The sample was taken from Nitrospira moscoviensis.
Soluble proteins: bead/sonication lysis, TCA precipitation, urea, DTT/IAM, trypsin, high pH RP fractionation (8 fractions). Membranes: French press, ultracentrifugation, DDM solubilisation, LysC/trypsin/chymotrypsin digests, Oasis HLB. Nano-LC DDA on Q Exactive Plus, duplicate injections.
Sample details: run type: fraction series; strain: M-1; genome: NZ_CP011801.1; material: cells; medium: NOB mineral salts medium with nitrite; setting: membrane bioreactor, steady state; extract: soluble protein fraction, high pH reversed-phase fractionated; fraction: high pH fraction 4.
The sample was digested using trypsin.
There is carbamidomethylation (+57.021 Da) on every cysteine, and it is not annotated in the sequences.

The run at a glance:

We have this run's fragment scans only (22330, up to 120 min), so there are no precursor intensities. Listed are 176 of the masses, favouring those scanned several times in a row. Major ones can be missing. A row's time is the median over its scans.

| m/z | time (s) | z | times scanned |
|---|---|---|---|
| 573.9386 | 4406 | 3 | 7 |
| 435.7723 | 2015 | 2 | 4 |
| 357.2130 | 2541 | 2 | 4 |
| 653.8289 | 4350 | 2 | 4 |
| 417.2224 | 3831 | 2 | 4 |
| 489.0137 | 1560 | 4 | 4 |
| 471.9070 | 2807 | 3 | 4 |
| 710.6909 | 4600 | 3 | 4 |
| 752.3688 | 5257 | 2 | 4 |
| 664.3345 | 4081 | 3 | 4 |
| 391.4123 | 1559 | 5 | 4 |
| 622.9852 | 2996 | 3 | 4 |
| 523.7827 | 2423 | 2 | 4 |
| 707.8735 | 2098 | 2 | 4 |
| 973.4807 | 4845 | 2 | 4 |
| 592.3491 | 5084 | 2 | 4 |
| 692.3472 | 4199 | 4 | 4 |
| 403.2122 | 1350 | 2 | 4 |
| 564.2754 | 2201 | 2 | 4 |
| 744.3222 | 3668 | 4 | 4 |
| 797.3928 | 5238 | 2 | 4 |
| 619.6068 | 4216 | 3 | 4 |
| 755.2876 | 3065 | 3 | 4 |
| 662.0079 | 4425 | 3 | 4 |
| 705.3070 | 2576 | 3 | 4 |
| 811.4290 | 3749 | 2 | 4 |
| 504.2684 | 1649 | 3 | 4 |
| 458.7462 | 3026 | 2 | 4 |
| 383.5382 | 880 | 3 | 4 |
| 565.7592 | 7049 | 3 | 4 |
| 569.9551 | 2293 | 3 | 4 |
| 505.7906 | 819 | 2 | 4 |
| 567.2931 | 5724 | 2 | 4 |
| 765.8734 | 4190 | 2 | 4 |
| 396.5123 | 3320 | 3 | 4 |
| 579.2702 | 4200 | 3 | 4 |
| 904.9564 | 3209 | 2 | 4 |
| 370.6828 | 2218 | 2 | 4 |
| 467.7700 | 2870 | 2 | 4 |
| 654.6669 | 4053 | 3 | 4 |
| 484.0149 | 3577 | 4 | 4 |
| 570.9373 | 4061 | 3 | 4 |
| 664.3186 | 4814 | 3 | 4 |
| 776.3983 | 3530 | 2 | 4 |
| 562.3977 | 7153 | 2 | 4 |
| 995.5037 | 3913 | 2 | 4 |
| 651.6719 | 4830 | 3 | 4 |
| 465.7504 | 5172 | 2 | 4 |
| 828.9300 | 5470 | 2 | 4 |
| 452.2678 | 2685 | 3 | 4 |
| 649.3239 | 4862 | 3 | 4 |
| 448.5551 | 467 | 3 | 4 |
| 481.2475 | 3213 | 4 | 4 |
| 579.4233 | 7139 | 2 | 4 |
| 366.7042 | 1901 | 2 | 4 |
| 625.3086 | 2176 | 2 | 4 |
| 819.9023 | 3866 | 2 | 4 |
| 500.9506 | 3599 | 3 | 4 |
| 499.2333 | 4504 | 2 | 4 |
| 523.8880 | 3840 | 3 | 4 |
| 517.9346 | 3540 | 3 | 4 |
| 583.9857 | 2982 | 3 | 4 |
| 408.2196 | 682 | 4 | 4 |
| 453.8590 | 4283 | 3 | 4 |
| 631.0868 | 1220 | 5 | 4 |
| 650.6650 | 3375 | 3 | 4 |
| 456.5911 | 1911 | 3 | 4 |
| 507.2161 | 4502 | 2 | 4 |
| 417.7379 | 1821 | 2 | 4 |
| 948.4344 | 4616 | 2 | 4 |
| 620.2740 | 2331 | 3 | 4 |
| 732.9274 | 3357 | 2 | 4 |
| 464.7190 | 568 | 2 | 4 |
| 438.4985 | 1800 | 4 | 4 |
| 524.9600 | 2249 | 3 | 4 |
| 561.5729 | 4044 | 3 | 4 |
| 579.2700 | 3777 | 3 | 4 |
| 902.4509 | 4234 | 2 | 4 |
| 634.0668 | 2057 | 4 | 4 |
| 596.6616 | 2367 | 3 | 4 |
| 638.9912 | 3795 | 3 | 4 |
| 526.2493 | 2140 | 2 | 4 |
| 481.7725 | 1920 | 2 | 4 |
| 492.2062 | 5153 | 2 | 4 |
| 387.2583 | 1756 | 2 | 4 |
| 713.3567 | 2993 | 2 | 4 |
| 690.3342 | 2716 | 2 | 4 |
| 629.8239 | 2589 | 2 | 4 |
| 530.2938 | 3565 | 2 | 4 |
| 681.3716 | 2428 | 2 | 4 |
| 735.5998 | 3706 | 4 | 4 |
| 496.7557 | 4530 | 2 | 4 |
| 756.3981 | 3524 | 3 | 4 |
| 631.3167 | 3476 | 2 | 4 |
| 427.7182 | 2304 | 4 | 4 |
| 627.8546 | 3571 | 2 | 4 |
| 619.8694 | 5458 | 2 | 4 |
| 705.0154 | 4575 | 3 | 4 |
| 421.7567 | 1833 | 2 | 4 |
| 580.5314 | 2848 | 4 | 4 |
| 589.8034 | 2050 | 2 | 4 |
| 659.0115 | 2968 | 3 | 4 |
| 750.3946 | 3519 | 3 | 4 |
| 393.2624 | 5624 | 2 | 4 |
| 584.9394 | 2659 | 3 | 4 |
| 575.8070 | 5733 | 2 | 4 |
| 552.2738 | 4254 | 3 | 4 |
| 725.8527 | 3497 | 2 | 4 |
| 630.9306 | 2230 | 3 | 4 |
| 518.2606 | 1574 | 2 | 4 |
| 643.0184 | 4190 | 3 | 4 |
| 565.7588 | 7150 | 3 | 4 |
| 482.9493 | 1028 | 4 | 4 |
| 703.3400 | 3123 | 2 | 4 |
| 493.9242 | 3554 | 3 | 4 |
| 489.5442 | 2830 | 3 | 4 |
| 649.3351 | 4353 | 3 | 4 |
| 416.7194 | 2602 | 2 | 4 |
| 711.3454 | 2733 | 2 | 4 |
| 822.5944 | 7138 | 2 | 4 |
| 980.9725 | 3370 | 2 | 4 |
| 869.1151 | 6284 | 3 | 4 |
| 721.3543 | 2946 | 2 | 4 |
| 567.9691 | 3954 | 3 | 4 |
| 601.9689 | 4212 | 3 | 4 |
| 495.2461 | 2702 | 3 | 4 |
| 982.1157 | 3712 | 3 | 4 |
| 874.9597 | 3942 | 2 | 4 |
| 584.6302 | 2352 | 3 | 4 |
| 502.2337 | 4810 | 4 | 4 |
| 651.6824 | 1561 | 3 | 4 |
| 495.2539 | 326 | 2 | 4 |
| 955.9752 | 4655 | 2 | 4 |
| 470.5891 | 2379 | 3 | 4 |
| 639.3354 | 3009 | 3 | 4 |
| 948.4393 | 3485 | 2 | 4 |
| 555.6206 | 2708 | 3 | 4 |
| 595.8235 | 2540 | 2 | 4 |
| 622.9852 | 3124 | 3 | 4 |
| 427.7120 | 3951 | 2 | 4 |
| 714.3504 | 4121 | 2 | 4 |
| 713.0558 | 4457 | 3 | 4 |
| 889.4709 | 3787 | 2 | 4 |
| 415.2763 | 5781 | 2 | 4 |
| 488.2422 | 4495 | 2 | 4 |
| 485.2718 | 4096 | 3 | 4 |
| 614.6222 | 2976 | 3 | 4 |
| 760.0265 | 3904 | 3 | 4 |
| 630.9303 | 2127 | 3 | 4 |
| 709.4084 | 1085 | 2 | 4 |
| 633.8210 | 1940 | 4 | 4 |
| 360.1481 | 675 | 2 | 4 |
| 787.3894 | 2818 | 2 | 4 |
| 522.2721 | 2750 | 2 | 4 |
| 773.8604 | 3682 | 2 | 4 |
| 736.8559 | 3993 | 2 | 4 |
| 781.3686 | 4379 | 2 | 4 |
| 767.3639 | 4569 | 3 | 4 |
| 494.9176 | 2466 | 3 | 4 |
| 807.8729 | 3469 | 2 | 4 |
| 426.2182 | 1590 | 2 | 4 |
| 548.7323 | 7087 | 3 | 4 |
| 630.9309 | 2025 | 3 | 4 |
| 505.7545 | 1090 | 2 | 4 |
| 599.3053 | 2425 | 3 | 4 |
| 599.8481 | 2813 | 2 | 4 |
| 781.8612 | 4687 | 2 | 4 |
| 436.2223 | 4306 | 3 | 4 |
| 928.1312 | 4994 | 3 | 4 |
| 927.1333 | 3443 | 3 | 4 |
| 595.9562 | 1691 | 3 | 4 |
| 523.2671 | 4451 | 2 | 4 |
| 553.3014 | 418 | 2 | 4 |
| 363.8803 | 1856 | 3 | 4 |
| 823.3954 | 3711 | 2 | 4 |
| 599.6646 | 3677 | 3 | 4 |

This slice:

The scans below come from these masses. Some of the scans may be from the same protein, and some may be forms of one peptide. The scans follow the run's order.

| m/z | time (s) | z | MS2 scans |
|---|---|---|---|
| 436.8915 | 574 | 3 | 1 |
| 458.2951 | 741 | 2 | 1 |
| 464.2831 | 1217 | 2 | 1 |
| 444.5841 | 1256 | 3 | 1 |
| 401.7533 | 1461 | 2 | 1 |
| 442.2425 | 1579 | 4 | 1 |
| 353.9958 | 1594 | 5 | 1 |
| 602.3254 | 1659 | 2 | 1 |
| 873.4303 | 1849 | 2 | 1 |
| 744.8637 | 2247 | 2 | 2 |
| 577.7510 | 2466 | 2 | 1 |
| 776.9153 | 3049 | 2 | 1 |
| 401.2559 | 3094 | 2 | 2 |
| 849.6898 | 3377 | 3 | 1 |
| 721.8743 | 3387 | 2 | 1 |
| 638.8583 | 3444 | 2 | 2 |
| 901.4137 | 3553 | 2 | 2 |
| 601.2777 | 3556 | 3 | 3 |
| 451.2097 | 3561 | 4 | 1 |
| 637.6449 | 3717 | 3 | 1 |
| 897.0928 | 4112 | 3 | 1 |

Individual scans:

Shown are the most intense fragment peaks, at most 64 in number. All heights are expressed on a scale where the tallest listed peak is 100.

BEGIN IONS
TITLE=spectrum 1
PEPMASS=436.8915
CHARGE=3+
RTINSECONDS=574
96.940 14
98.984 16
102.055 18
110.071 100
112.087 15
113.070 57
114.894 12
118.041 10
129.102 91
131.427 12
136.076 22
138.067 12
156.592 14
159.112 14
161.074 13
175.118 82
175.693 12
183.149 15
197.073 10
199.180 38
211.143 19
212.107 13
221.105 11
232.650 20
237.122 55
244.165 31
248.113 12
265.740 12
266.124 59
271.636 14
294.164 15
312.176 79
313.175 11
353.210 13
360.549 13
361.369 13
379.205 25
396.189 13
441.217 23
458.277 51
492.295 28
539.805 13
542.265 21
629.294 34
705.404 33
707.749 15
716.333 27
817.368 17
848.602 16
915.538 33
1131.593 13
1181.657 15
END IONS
Labelled peaks:
  175.12 y1 +R
  312.18 y2 +H
  156.59 y2(2+)
  441.22 y3 +E
  542.27 y4 +T
  271.64 y4(2+)
  629.29 y5 +S
  716.33 y6 +S
  817.37 y7 +T
  266.12 b3 +GAH
  379.21 b4 +I
  492.30 b5 +I
  294.16 y2-H2O
  212.11 y3-H2O(2+)
  248.11 b3-H2O
  102.06 imm E
  110.07 imm H
  112.09 imm R-NH3
Leading candidate: GAHIITSSTEHR
Posterior probability: 99%

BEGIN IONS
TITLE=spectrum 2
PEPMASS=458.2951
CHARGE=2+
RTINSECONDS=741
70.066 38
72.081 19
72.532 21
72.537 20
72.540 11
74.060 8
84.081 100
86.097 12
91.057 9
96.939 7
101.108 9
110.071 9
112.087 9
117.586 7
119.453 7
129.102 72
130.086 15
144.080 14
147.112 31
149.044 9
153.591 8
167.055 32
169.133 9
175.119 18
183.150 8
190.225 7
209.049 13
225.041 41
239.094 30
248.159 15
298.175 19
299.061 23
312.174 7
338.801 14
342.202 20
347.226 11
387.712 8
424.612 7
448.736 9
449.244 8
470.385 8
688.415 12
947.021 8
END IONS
Labelled peaks:
  147.11 y1 +K
  248.16 y2 +T
  347.23 y3 +V
  688.42 y6 +IEV
  129.10 y1-H2O
  130.09 y1-NH3
  101.11 a1
  72.08 imm V
  74.06 imm T
  84.08 imm K-NH3
  86.10 imm L/I
Leading candidate: KVIEVVTK
Posterior probability: 99%

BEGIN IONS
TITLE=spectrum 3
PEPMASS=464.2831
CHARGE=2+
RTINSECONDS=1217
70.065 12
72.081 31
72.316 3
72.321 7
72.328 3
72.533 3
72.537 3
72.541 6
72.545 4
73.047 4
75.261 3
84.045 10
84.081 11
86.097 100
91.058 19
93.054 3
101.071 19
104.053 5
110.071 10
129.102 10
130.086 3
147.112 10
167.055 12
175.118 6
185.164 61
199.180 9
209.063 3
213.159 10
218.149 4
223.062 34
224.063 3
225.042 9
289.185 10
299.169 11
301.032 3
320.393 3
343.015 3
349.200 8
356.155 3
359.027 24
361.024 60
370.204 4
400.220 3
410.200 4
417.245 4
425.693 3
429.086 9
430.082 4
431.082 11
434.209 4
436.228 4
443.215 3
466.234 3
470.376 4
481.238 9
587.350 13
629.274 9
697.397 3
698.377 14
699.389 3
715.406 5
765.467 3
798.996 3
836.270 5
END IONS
Labelled peaks:
  147.11 y1 +K
  218.15 y2 +A
  289.19 y3 +A
  417.25 y4 +Q
  587.35 y6 +GL
  715.41 y7 +Q
  213.16 b2 +LV
  129.10 y1-H2O
  130.09 y1-NH3
  400.22 y4-NH3
  698.38 y7-NH3
  185.16 a2
  299.17 int QGL
  370.20 int GLQA
  72.08 imm V
  84.05 imm Q-NH3
  84.08 imm K-NH3
  86.10 imm L/I
  101.07 imm Q
Leading candidate: LVQGLQAAK
Posterior probability: 99%

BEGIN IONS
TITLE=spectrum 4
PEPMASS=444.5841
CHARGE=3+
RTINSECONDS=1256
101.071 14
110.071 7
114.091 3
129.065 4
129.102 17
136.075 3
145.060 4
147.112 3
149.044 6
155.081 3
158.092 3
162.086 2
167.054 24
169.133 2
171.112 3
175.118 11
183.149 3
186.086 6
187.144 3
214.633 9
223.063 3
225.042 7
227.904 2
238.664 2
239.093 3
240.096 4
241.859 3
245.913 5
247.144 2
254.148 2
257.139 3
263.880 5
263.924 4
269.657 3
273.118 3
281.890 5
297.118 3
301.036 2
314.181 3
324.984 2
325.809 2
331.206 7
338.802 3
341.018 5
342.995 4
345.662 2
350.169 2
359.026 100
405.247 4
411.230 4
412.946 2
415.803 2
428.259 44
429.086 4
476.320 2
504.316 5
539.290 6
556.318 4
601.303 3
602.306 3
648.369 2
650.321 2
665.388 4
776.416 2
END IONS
Labelled peaks:
  175.12 y1 +R
  331.21 y3 +GV
  428.26 y4 +P
  214.63 y4(2+)
  556.32 y5 +Q
  405.25 b3 +KIY
  504.32 b4 +V
  648.37 b6 +SG
  776.42 b7 +Q
  158.09 y1-NH3
  314.18 y3-NH3
  411.23 y4-NH3
  539.29 y5-NH3
  476.32 a4
  254.15 int PGV
  273.12 int SGQ
  350.17 int YVS
  101.07 imm Q
  136.08 imm Y
Leading candidate: KIYVSGQQPGVR
Posterior probability: 99%

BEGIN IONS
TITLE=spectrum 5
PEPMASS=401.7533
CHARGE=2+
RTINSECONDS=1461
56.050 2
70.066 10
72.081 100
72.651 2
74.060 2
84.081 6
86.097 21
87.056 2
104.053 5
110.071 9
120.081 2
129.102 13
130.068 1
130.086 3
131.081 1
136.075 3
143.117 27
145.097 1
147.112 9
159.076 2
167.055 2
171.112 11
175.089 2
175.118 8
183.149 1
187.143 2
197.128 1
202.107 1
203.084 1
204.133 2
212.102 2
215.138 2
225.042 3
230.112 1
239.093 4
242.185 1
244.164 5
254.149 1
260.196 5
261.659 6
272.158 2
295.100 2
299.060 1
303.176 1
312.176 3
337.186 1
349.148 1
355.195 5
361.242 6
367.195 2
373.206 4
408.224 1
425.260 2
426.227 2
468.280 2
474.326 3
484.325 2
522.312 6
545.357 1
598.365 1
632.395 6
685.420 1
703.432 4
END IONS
Labelled peaks:
  147.11 y1 +K
  260.20 y2 +L
  361.24 y3 +T
  474.33 y4 +L
  545.36 y5 +A
  632.40 y6 +S
  703.43 y7 +A
  171.11 b2 +VA
  129.10 y1-H2O
  130.09 y1-NH3
  242.19 y2-H2O
  685.42 y7-H2O
  143.12 a2
  131.08 int AS-CO
  159.08 int AS
  187.14 int LT-CO
  197.13 int LT-H2O
  212.10 int ASA-H2O
  215.14 int LT
  230.11 int ASA
  254.15 int SAL-H2O
  272.16 int SAL
  373.21 int SALT
  72.08 imm V
  74.06 imm T
  84.08 imm K-NH3
  86.10 imm L/I
Leading candidate: VASALTLK
Posterior probability: 99%

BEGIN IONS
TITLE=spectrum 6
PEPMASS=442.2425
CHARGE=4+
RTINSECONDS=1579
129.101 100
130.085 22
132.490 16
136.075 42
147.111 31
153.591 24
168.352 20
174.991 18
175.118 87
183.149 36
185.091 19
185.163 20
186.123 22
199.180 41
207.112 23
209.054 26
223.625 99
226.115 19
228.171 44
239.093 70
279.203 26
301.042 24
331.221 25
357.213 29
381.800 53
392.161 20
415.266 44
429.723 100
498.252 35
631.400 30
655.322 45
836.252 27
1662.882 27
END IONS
Labelled peaks:
  175.12 y1 +R
  331.22 y2 +R
  223.63 y3(2+) +D
  429.72 y7(2+)
  498.25 y8(2+) +H
  226.12 b2-H2O
Leading candidate: KDTTVIIHPLSDDRR
Posterior probability: 90%

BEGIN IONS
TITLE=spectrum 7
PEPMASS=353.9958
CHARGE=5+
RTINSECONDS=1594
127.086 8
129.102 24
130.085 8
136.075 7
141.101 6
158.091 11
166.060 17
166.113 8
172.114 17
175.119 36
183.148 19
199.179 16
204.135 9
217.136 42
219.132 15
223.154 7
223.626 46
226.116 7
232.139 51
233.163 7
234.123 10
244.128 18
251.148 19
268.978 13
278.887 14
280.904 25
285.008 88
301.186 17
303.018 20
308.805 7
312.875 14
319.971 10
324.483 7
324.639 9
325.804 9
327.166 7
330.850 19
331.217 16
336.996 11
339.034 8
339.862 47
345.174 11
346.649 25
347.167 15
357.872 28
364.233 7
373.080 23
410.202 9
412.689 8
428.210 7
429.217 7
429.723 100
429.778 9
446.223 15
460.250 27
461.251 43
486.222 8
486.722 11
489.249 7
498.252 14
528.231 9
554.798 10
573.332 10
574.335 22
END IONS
The same neutral mass as scan 6, at another charge and at about the same time. Shared peaks include that scan's y1, y2, y3(2+), y7(2+) and y8(2+).
Labelled peaks:
  175.12 y1 +R
  331.22 y2 +R
  166.11 y2(2+)
  223.63 y3(2+) +D
  429.72 y7(2+)
  498.25 y8(2+) +H
  554.80 y9(2+) +I
  244.13 b2 +KD
  345.17 b3 +T
  446.22 b4 +T
  158.09 y1-NH3
  429.22 y3-NH3
  489.25 y8-H2O(2+)
  226.12 b2-H2O
  327.17 b3-H2O
  428.21 b4-H2O
  364.23 int IIH
  528.23 int PLSDD
Leading candidate: KDTTVIIHPLSDDRR
Posterior probability: 99%

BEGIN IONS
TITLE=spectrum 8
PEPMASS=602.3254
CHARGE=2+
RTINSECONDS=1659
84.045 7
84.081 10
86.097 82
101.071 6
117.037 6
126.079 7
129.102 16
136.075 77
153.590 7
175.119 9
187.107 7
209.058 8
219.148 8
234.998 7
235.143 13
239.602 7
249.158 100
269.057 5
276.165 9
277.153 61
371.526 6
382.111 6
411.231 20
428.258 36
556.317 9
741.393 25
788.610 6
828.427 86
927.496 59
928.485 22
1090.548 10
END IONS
Relative to scan 4, the neutral mass is about 128.09 Da lighter. Shared peaks include that scan's y1, y4 and y5. Shifted by that mass: scan 4's b3 to 277.15 (b2 here).
Labelled peaks:
  175.12 y1 +R
  428.26 y4 +PGV
  556.32 y5 +Q
  741.39 y7 +GQ
  828.43 y8 +S
  927.50 y9 +V
  1090.55 y10 +Y
  277.15 b2 +IY
  411.23 y4-NH3
  249.16 a2
  187.11 int VS
  84.05 imm Q-NH3
  86.10 imm L/I
  101.07 imm Q
  136.08 imm Y
Leading candidate: IYVSGQQPGVR
Posterior probability: 99%

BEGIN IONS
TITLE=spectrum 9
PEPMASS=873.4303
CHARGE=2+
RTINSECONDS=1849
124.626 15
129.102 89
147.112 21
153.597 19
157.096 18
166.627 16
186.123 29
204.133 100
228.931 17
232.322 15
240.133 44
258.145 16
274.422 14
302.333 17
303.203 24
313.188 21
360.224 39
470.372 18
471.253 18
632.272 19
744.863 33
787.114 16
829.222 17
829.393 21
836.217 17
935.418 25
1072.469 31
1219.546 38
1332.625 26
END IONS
Labelled peaks:
  147.11 y1 +K
  204.13 y2 +G
  303.20 y3 +V
  360.22 y4 +G
  935.42 y9
  1072.47 y10 +H
  1219.55 y11 +F
  1332.63 y12 +L
  744.86 y14(2+) +GV
  258.15 b2 +EK
  129.10 y1-H2O
  186.12 y2-H2O
  471.25 y5-NH3
  240.13 b2-H2O
  157.10 int GV
Leading candidate: EKGVLFHCDATQGVGK
Posterior probability: 99%

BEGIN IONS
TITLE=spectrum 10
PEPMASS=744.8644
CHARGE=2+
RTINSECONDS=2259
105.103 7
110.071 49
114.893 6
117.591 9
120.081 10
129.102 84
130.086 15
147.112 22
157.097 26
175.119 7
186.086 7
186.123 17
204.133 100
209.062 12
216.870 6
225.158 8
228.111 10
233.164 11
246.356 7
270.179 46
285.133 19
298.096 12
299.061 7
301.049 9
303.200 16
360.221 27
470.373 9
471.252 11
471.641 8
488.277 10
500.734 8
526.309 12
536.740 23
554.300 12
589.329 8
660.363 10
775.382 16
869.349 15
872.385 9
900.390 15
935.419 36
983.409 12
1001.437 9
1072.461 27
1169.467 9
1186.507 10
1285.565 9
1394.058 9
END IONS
Compared with scan 9, this peptide measures about 257.13 Da lighter. Shared peaks include that scan's y1, y2, y3, y4, y9 and y10.
Labelled peaks:
  147.11 y1 +K
  204.13 y2 +G
  303.20 y3 +V
  360.22 y4 +G
  488.28 y5 +Q
  589.33 y6 +T
  660.36 y7 +A
  775.38 y8 +D
  935.42 y9 +C
  1072.46 y10 +H
  536.74 y10(2+)
  157.10 b2 +GV
  270.18 b3 +L
  554.30 b5 +FH
  900.39 b8 +CDA
  1001.44 b9 +T
  1186.51 b11 +QG
  1285.57 b12 +V
  130.09 y1-NH3
  186.12 y2-H2O
  471.25 y5-NH3
  129.10 a2
  526.31 a5
  186.09 int QG
  285.13 int FH
  298.10 int HC
  110.07 imm H
  120.08 imm F
Leading candidate: GVLFHCDATQGVGK
Posterior probability: 99%

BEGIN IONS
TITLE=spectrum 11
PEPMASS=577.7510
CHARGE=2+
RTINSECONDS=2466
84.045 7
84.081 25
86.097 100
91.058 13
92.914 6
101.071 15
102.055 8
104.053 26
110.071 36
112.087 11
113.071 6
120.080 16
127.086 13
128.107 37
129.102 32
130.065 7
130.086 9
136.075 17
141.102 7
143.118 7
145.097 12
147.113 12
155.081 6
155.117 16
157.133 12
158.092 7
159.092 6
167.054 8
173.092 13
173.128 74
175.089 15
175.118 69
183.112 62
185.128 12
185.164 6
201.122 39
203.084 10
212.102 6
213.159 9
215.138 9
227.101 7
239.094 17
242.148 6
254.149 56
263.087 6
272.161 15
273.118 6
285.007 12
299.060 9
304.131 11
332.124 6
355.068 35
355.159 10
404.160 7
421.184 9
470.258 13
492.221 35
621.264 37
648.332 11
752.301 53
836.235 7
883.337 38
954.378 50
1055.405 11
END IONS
Labelled peaks:
  175.12 y1 +R
  421.18 y3 +MD
  492.22 y4 +A
  621.26 y5 +E
  752.30 y6 +M
  883.34 y7 +M
  954.38 y8 +A
  201.12 b2 +VT
  272.16 b3 +A
  158.09 y1-NH3
  273.12 y2-NH3
  404.16 y3-NH3
  183.11 b2-H2O
  254.15 b3-H2O
  173.13 a2
  145.10 int TA-CO
  155.08 int TA-H2O
  173.09 int TA
  175.09 int AM-CO
  203.08 int AM
  263.09 int MM
  304.13 int TAM
  332.12 int MEA
  84.05 imm E-H2O
  102.06 imm E
  104.05 imm M
  112.09 imm R-NH3
Leading candidate: VTAMMEAMDR
Posterior probability: 99%

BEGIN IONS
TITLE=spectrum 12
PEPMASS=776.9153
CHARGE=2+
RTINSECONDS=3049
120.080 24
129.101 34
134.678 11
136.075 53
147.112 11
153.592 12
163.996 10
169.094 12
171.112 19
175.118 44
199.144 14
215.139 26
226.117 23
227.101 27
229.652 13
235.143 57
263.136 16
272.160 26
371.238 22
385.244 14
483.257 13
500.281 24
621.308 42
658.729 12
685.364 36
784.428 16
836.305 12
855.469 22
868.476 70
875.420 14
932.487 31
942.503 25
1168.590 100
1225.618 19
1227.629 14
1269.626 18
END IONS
Labelled peaks:
  175.12 y1 +R
  500.28 y4 +PVE
  685.36 y6 +GQ
  784.43 y7 +V
  855.47 y8 +A
  942.50 y9 +S
  1168.59 y11 +PE
  1269.63 y12 +T
  171.11 b2 +LG
  385.24 b4 +IT
  868.48 b9
  483.26 y4-NH3
  215.14 int IT
  226.12 int QP
  227.10 int PE
  272.16 int GIT
Leading candidate: LGITPESAVGQPVER
Posterior probability: 99%

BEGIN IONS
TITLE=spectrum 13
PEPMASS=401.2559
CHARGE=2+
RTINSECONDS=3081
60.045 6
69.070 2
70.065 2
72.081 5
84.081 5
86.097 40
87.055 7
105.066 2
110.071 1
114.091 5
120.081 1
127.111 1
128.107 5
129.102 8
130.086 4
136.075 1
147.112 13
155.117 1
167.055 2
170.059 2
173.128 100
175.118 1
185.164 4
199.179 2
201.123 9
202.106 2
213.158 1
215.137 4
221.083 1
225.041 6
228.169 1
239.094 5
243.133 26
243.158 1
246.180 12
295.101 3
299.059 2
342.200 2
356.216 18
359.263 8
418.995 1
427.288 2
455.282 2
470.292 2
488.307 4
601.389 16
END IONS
Labelled peaks:
  147.11 y1 +K
  246.18 y2 +V
  359.26 y3 +L
  488.31 y4 +E
  601.39 y5 +L
  201.12 b2 +SI
  129.10 y1-H2O
  130.09 y1-NH3
  228.17 y2-H2O
  470.29 y4-H2O
  60.05 a1
  173.13 a2
  185.16 int LV-CO
  213.16 int LV
  215.14 int LE-CO
  243.13 int LE
  342.20 int ELV
  356.22 int ILE
  455.28 int LELV
  72.08 imm V
  84.08 imm K-NH3
  86.10 imm L/I
Leading candidate: SILELVK
Posterior probability: 99%

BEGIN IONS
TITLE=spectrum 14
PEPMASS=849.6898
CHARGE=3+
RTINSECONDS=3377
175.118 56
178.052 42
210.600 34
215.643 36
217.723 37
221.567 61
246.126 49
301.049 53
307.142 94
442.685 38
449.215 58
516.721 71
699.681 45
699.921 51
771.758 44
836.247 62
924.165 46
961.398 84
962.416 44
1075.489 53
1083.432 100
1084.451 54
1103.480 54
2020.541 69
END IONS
Labelled peaks:
  307.14 y2 +CK
  449.22 y4 +AA
  1083.43 y10
  961.40 b8
  516.72 b9(2+) +A
  1103.48 b10 +A
Leading candidate: ERQETAMDAASCISCGACVAACK picked at isotope +1
Posterior probability: 90%

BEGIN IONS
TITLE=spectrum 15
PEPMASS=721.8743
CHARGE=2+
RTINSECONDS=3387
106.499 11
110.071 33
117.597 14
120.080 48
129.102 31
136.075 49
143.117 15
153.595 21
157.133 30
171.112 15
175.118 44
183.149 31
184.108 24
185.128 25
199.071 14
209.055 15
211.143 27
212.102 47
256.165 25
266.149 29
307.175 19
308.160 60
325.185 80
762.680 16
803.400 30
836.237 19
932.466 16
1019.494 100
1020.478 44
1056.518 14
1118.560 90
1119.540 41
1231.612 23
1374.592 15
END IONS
Labelled peaks:
  175.12 y1 +R
  932.47 y8
  1019.49 y9 +S
  1118.56 y10 +V
  212.10 b2 +NP
  325.19 b3 +I
  307.18 b3-H2O
  308.16 b3-NH3
  184.11 a2
  143.12 int GL-CO
  157.13 int LA-CO
  171.11 int GL
  183.15 int PI-CO
  185.13 int LA
  211.14 int PI
Leading candidate: NPIVSENLCGLAR
Posterior probability: 90%

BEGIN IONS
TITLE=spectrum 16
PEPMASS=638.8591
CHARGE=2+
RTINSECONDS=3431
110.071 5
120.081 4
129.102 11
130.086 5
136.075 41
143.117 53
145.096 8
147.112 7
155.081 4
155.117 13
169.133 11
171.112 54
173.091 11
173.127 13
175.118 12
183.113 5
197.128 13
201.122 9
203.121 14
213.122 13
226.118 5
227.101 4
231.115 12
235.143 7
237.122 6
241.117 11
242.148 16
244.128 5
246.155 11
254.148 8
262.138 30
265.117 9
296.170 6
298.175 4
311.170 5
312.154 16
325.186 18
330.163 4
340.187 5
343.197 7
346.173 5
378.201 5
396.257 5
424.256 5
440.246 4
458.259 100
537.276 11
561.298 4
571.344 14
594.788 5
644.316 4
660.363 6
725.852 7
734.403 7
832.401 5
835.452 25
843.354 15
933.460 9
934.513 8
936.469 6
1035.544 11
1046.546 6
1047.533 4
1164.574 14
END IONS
Labelled peaks:
  147.11 y1 +K
  262.14 y2 +D
  458.26 y4 +PV
  571.34 y5 +L
  734.40 y6 +Y
  835.45 y7 +T
  934.51 y8 +V
  171.11 b2 +GL
  242.15 b3 +A
  343.20 b4 +T
  129.10 y1-H2O
  130.09 y1-NH3
  244.13 y2-H2O
  440.25 y4-H2O
  325.19 b4-H2O
  424.26 b5-H2O
  143.12 a2
  145.10 int AT-CO
  155.08 int AT-H2O
  169.13 int PV-CO
  173.09 int AT
  173.13 int TV-CO
  183.11 int TV-H2O
  197.13 int PV
  201.12 int TV
  237.12 int TY-CO
  265.12 int TY
  312.15 int PVD
  378.20 int TYL
  136.08 imm Y
Leading candidate: GLATVTYLPVDK
Posterior probability: 99%
Further peaks fit a co-eluting peptide: VMLTGDVLSDAR (2+), giving y1 175.12, b2 231.12, y2 246.16, y5 561.30, y6 660.36, y9 933.46, y10 1046.55

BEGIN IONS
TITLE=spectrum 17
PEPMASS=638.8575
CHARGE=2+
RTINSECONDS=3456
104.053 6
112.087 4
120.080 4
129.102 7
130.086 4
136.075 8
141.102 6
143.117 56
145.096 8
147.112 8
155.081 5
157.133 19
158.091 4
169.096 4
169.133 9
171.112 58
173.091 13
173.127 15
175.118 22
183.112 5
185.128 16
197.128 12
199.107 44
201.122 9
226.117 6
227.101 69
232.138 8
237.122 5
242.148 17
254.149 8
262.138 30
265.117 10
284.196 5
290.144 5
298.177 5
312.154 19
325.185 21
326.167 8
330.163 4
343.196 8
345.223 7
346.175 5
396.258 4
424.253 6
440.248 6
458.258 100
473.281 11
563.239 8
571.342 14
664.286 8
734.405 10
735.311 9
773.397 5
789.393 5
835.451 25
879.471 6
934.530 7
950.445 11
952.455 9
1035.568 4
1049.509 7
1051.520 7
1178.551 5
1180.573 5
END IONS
The same precursor as scan 16 and at about the same time. The peaks in common include that scan's b3, b4, y1, y2, y4, y5, y6 and y7.
Labelled peaks:
  147.11 y1 +K
  262.14 y2 +D
  458.26 y4 +PV
  571.34 y5 +L
  734.41 y6 +Y
  835.45 y7 +T
  1035.57 y9 +TV
  171.11 b2 +GL
  242.15 b3 +A
  343.20 b4 +T
  129.10 y1-H2O
  130.09 y1-NH3
  440.25 y4-H2O
  325.19 b4-H2O
  424.25 b5-H2O
  143.12 a2
  145.10 int AT-CO
  155.08 int AT-H2O
  157.13 int LA-CO
  169.13 int PV-CO
  173.09 int AT
  173.13 int TV-CO
  183.11 int TV-H2O
  185.13 int LA
  197.13 int PV
  201.12 int TV
  237.12 int TY-CO
  265.12 int TY
  312.15 int PVD
  136.08 imm Y
Leading candidate: GLATVTYLPVDK
Posterior probability: 99%

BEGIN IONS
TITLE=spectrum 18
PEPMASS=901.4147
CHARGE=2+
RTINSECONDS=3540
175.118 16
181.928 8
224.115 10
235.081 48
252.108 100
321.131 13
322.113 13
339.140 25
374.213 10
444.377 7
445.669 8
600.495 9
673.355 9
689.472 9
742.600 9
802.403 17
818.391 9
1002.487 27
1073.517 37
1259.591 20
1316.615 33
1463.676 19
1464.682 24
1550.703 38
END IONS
Labelled peaks:
  175.12 y1 +R
  374.21 y3 +QA
  673.36 y6 +AVE
  802.40 y7 +E
  1002.49 y9 +AE
  1073.52 y10 +A
  1259.59 y11 +W
  1316.62 y12 +G
  1463.68 y13 +F
  1550.70 y14 +S
  252.11 b2 +NH
  339.14 b3 +S
  235.08 b2-NH3
  321.13 b3-H2O
  322.11 b3-NH3
  224.12 a2
  1464.68 y13 13C
Leading candidate: NHSFGWAAEEAVEQAR
Posterior probability: 99%

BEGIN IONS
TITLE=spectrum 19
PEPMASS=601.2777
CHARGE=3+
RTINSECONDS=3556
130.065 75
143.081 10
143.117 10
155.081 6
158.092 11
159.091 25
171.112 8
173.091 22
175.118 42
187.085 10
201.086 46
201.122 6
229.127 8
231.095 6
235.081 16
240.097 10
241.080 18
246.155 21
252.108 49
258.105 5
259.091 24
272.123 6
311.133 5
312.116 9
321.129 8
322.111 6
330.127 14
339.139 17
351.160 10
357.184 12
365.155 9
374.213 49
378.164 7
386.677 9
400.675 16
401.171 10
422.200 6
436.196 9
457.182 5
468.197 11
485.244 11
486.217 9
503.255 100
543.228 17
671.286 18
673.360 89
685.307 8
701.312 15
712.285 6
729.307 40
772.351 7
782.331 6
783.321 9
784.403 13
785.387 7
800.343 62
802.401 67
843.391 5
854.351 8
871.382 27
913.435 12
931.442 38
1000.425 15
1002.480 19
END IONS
The same neutral mass as scan 18, at another charge and at about the same time. Recurring here: scan 18's b2, b3, y1, y3, y6, y7 and y9.
Labelled peaks:
  175.12 y1 +R
  246.16 y2 +A
  374.21 y3 +Q
  503.26 y4 +E
  673.36 y6 +AV
  802.40 y7 +E
  931.44 y8 +E
  1002.48 y9 +A
  252.11 b2 +NH
  339.14 b3 +S
  543.23 b5 +FG
  729.31 b6 +W
  365.16 b6(2+)
  800.34 b7 +A
  400.68 b7(2+)
  871.38 b8 +A
  436.20 b8(2+)
  1000.43 b9 +E
  158.09 y1-NH3
  229.13 y2-NH3
  357.18 y3-NH3
  485.24 y4-H2O
  913.44 y8-H2O
  235.08 b2-NH3
  321.13 b3-H2O
  322.11 b3-NH3
  468.20 b4-H2O
  712.29 b6-NH3
  782.33 b7-H2O
  783.32 b7-NH3
  854.35 b8-NH3
  701.31 a6
  772.35 a7
  843.39 a8
  143.08 int AA
  143.12 int AV-CO
  171.11 int AV
  173.09 int AE-CO
  201.09 int AE
  231.10 int EE-CO
  240.10 int EQ-H2O
  241.08 int EE-H2O
  258.11 int EQ
  259.09 int EE
  272.12 int AAE
  312.12 int AEE-H2O
  330.13 int AEE
  159.09 imm W
Leading candidate: NHSFGWAAEEAVEQAR
Posterior probability: 99%

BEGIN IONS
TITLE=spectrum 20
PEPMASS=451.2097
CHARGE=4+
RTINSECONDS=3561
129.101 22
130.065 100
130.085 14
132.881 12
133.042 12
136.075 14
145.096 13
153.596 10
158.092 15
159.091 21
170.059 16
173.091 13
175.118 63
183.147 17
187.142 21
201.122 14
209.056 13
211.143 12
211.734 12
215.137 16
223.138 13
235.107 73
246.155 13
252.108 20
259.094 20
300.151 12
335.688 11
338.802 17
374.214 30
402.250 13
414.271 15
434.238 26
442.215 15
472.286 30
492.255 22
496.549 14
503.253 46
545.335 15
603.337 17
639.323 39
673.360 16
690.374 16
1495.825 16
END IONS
The same neutral mass as scan 19, at another charge and at about the same time. The peaks in common include scan 19's b2, y1, y2, y3, y4 and y6.
Labelled peaks:
  175.12 y1 +R
  246.16 y2 +A
  374.21 y3 +Q
  503.25 y4 +E
  673.36 y6 +AV
  252.11 b2 +NH
  158.09 y1-NH3
  159.09 imm W
Leading candidate: NHSFGWAAEEAVEQAR
Posterior probability: 90%

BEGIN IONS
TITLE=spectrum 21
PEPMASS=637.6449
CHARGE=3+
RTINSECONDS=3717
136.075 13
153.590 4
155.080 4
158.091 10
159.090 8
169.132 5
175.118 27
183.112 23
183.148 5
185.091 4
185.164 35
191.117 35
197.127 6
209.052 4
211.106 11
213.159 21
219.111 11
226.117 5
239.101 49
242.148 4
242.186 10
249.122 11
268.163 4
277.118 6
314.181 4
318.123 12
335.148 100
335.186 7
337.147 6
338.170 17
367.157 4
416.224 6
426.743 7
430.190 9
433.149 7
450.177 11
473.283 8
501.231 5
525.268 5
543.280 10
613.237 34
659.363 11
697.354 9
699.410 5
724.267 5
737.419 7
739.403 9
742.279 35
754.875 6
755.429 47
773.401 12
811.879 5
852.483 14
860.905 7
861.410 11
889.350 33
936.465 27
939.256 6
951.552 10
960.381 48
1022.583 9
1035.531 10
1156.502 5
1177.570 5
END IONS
Labelled peaks:
  175.12 y1 +R
  335.15 y2 +C
  450.18 y3 +D
  613.24 y4 +Y
  742.28 y5 +E
  889.35 y6 +F
  960.38 y7 +A
  1156.50 y9 +PV
  213.16 b2 +LV
  755.43 b7
  852.48 b8 +P
  426.74 b8(2+)
  951.55 b9 +V
  1022.58 b10 +A
  158.09 y1-NH3
  318.12 y2-NH3
  433.15 y3-NH3
  724.27 y5-H2O
  737.42 b7-H2O
  185.16 a2
  169.13 int PV-CO
  191.12 int AF-CO
  197.13 int PV
  219.11 int AF
  242.19 int LK
  249.12 int FE-CO
  268.16 int PVA
  277.12 int FE
  430.19 int KGED
  136.08 imm Y
Leading candidate: LVLKGEDPVAFEYDCR
Posterior probability: 99%

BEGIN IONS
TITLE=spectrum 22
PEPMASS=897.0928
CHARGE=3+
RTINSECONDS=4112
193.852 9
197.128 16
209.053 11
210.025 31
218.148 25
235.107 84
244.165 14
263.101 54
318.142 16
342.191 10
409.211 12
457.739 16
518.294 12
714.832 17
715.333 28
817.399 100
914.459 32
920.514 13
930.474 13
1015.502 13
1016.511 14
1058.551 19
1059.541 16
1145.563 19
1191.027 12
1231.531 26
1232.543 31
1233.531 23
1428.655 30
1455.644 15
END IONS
Labelled peaks:
  518.29 y4
  817.40 y7 +PSD
  409.21 y7(2+)
  930.47 y8 +L
  1058.55 y10 +GA
  1145.56 y11 +S
Leading candidate: MSPAHLYQIEDEQSGALPSDETLR picked at isotope +2
Posterior probability: 60%

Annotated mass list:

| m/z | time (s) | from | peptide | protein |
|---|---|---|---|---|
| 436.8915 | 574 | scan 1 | GAHIITSSTEHR | iscS |
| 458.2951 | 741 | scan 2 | KVIEVVTK | iscS |
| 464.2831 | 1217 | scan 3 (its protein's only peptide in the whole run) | LVQGLQAAK | HTH cro/C1-type domain-containing protein (A0A0K2GEZ4) (rests on one peptide) |
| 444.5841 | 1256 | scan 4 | KIYVSGQQPGVR | thiC |
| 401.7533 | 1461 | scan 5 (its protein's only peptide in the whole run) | VASALTLK | Response regulator (A0A0K2G9E1) (rests on one peptide) |
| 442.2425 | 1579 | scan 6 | KDTTVIIHPLSDDRR | cbbQ |
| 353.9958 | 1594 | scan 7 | KDTTVIIHPLSDDRR | cbbQ |
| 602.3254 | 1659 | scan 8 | IYVSGQQPGVR | thiC |
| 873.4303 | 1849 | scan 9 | EKGVLFHCDATQGVGK | iscS |
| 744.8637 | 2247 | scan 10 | GVLFHCDATQGVGK | iscS |
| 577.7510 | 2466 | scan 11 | VTAMMEAMDR | sdhB |
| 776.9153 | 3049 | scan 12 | LGITPESAVGQPVER | histidine kinase (A0A0K2GER4) |
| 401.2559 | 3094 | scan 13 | SILELVK | cbbQ |
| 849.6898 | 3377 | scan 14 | ERQETAMDAASCISCGACVAACK picked at isotope +1 | sdhB |
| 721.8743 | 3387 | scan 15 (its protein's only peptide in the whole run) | NPIVSENLCGLAR | purB (rests on one peptide) |
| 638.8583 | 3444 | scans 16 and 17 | GLATVTYLPVDK | iscS |
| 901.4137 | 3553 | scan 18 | NHSFGWAAEEAVEQAR | iscS |
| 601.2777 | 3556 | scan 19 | NHSFGWAAEEAVEQAR | iscS |
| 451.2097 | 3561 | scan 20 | NHSFGWAAEEAVEQAR | iscS |
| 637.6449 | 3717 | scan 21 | LVLKGEDPVAFEYDCR | sdhB |
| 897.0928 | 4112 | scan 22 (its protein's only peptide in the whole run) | MSPAHLYQIEDEQSGALPSDETLR picked at isotope +2 (uncertain) | HTH cro/C1-type domain-containing protein (A0A0K2GEZ4), if the peptide is right (rests on one peptide) |

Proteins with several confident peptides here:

- Scans 1, 2, 9, 10, 16, 17, 18, 19 and 20: 6 peptides of Cysteine desulfurase IscS (iscS, A0A0K2GIC1). These scans cover residues 38-53, 92-103, 116-127, 171-186 and 373-380 of its 405 residues.
- Scans 4 and 8: 2 peptides of Phosphomethylpyrimidine synthase (thiC, A0A0K2G9W3). These scans cover residues 32-43 of its 635 residues.
- Scans 6, 7 and 13: 2 peptides of Protein CbbQ (cbbQ, A0A0K2GIM7). These scans cover residues 118-132 and 263-269 of its 272 residues.
- Scans 11, 14 and 21: 3 peptides of Succinate dehydrogenase/fumarate reductase, Fe-S protein subunit (sdhB, A0A0K2GJ86). These scans cover residues 44-59, 148-170 and 199-208 of its 262 residues.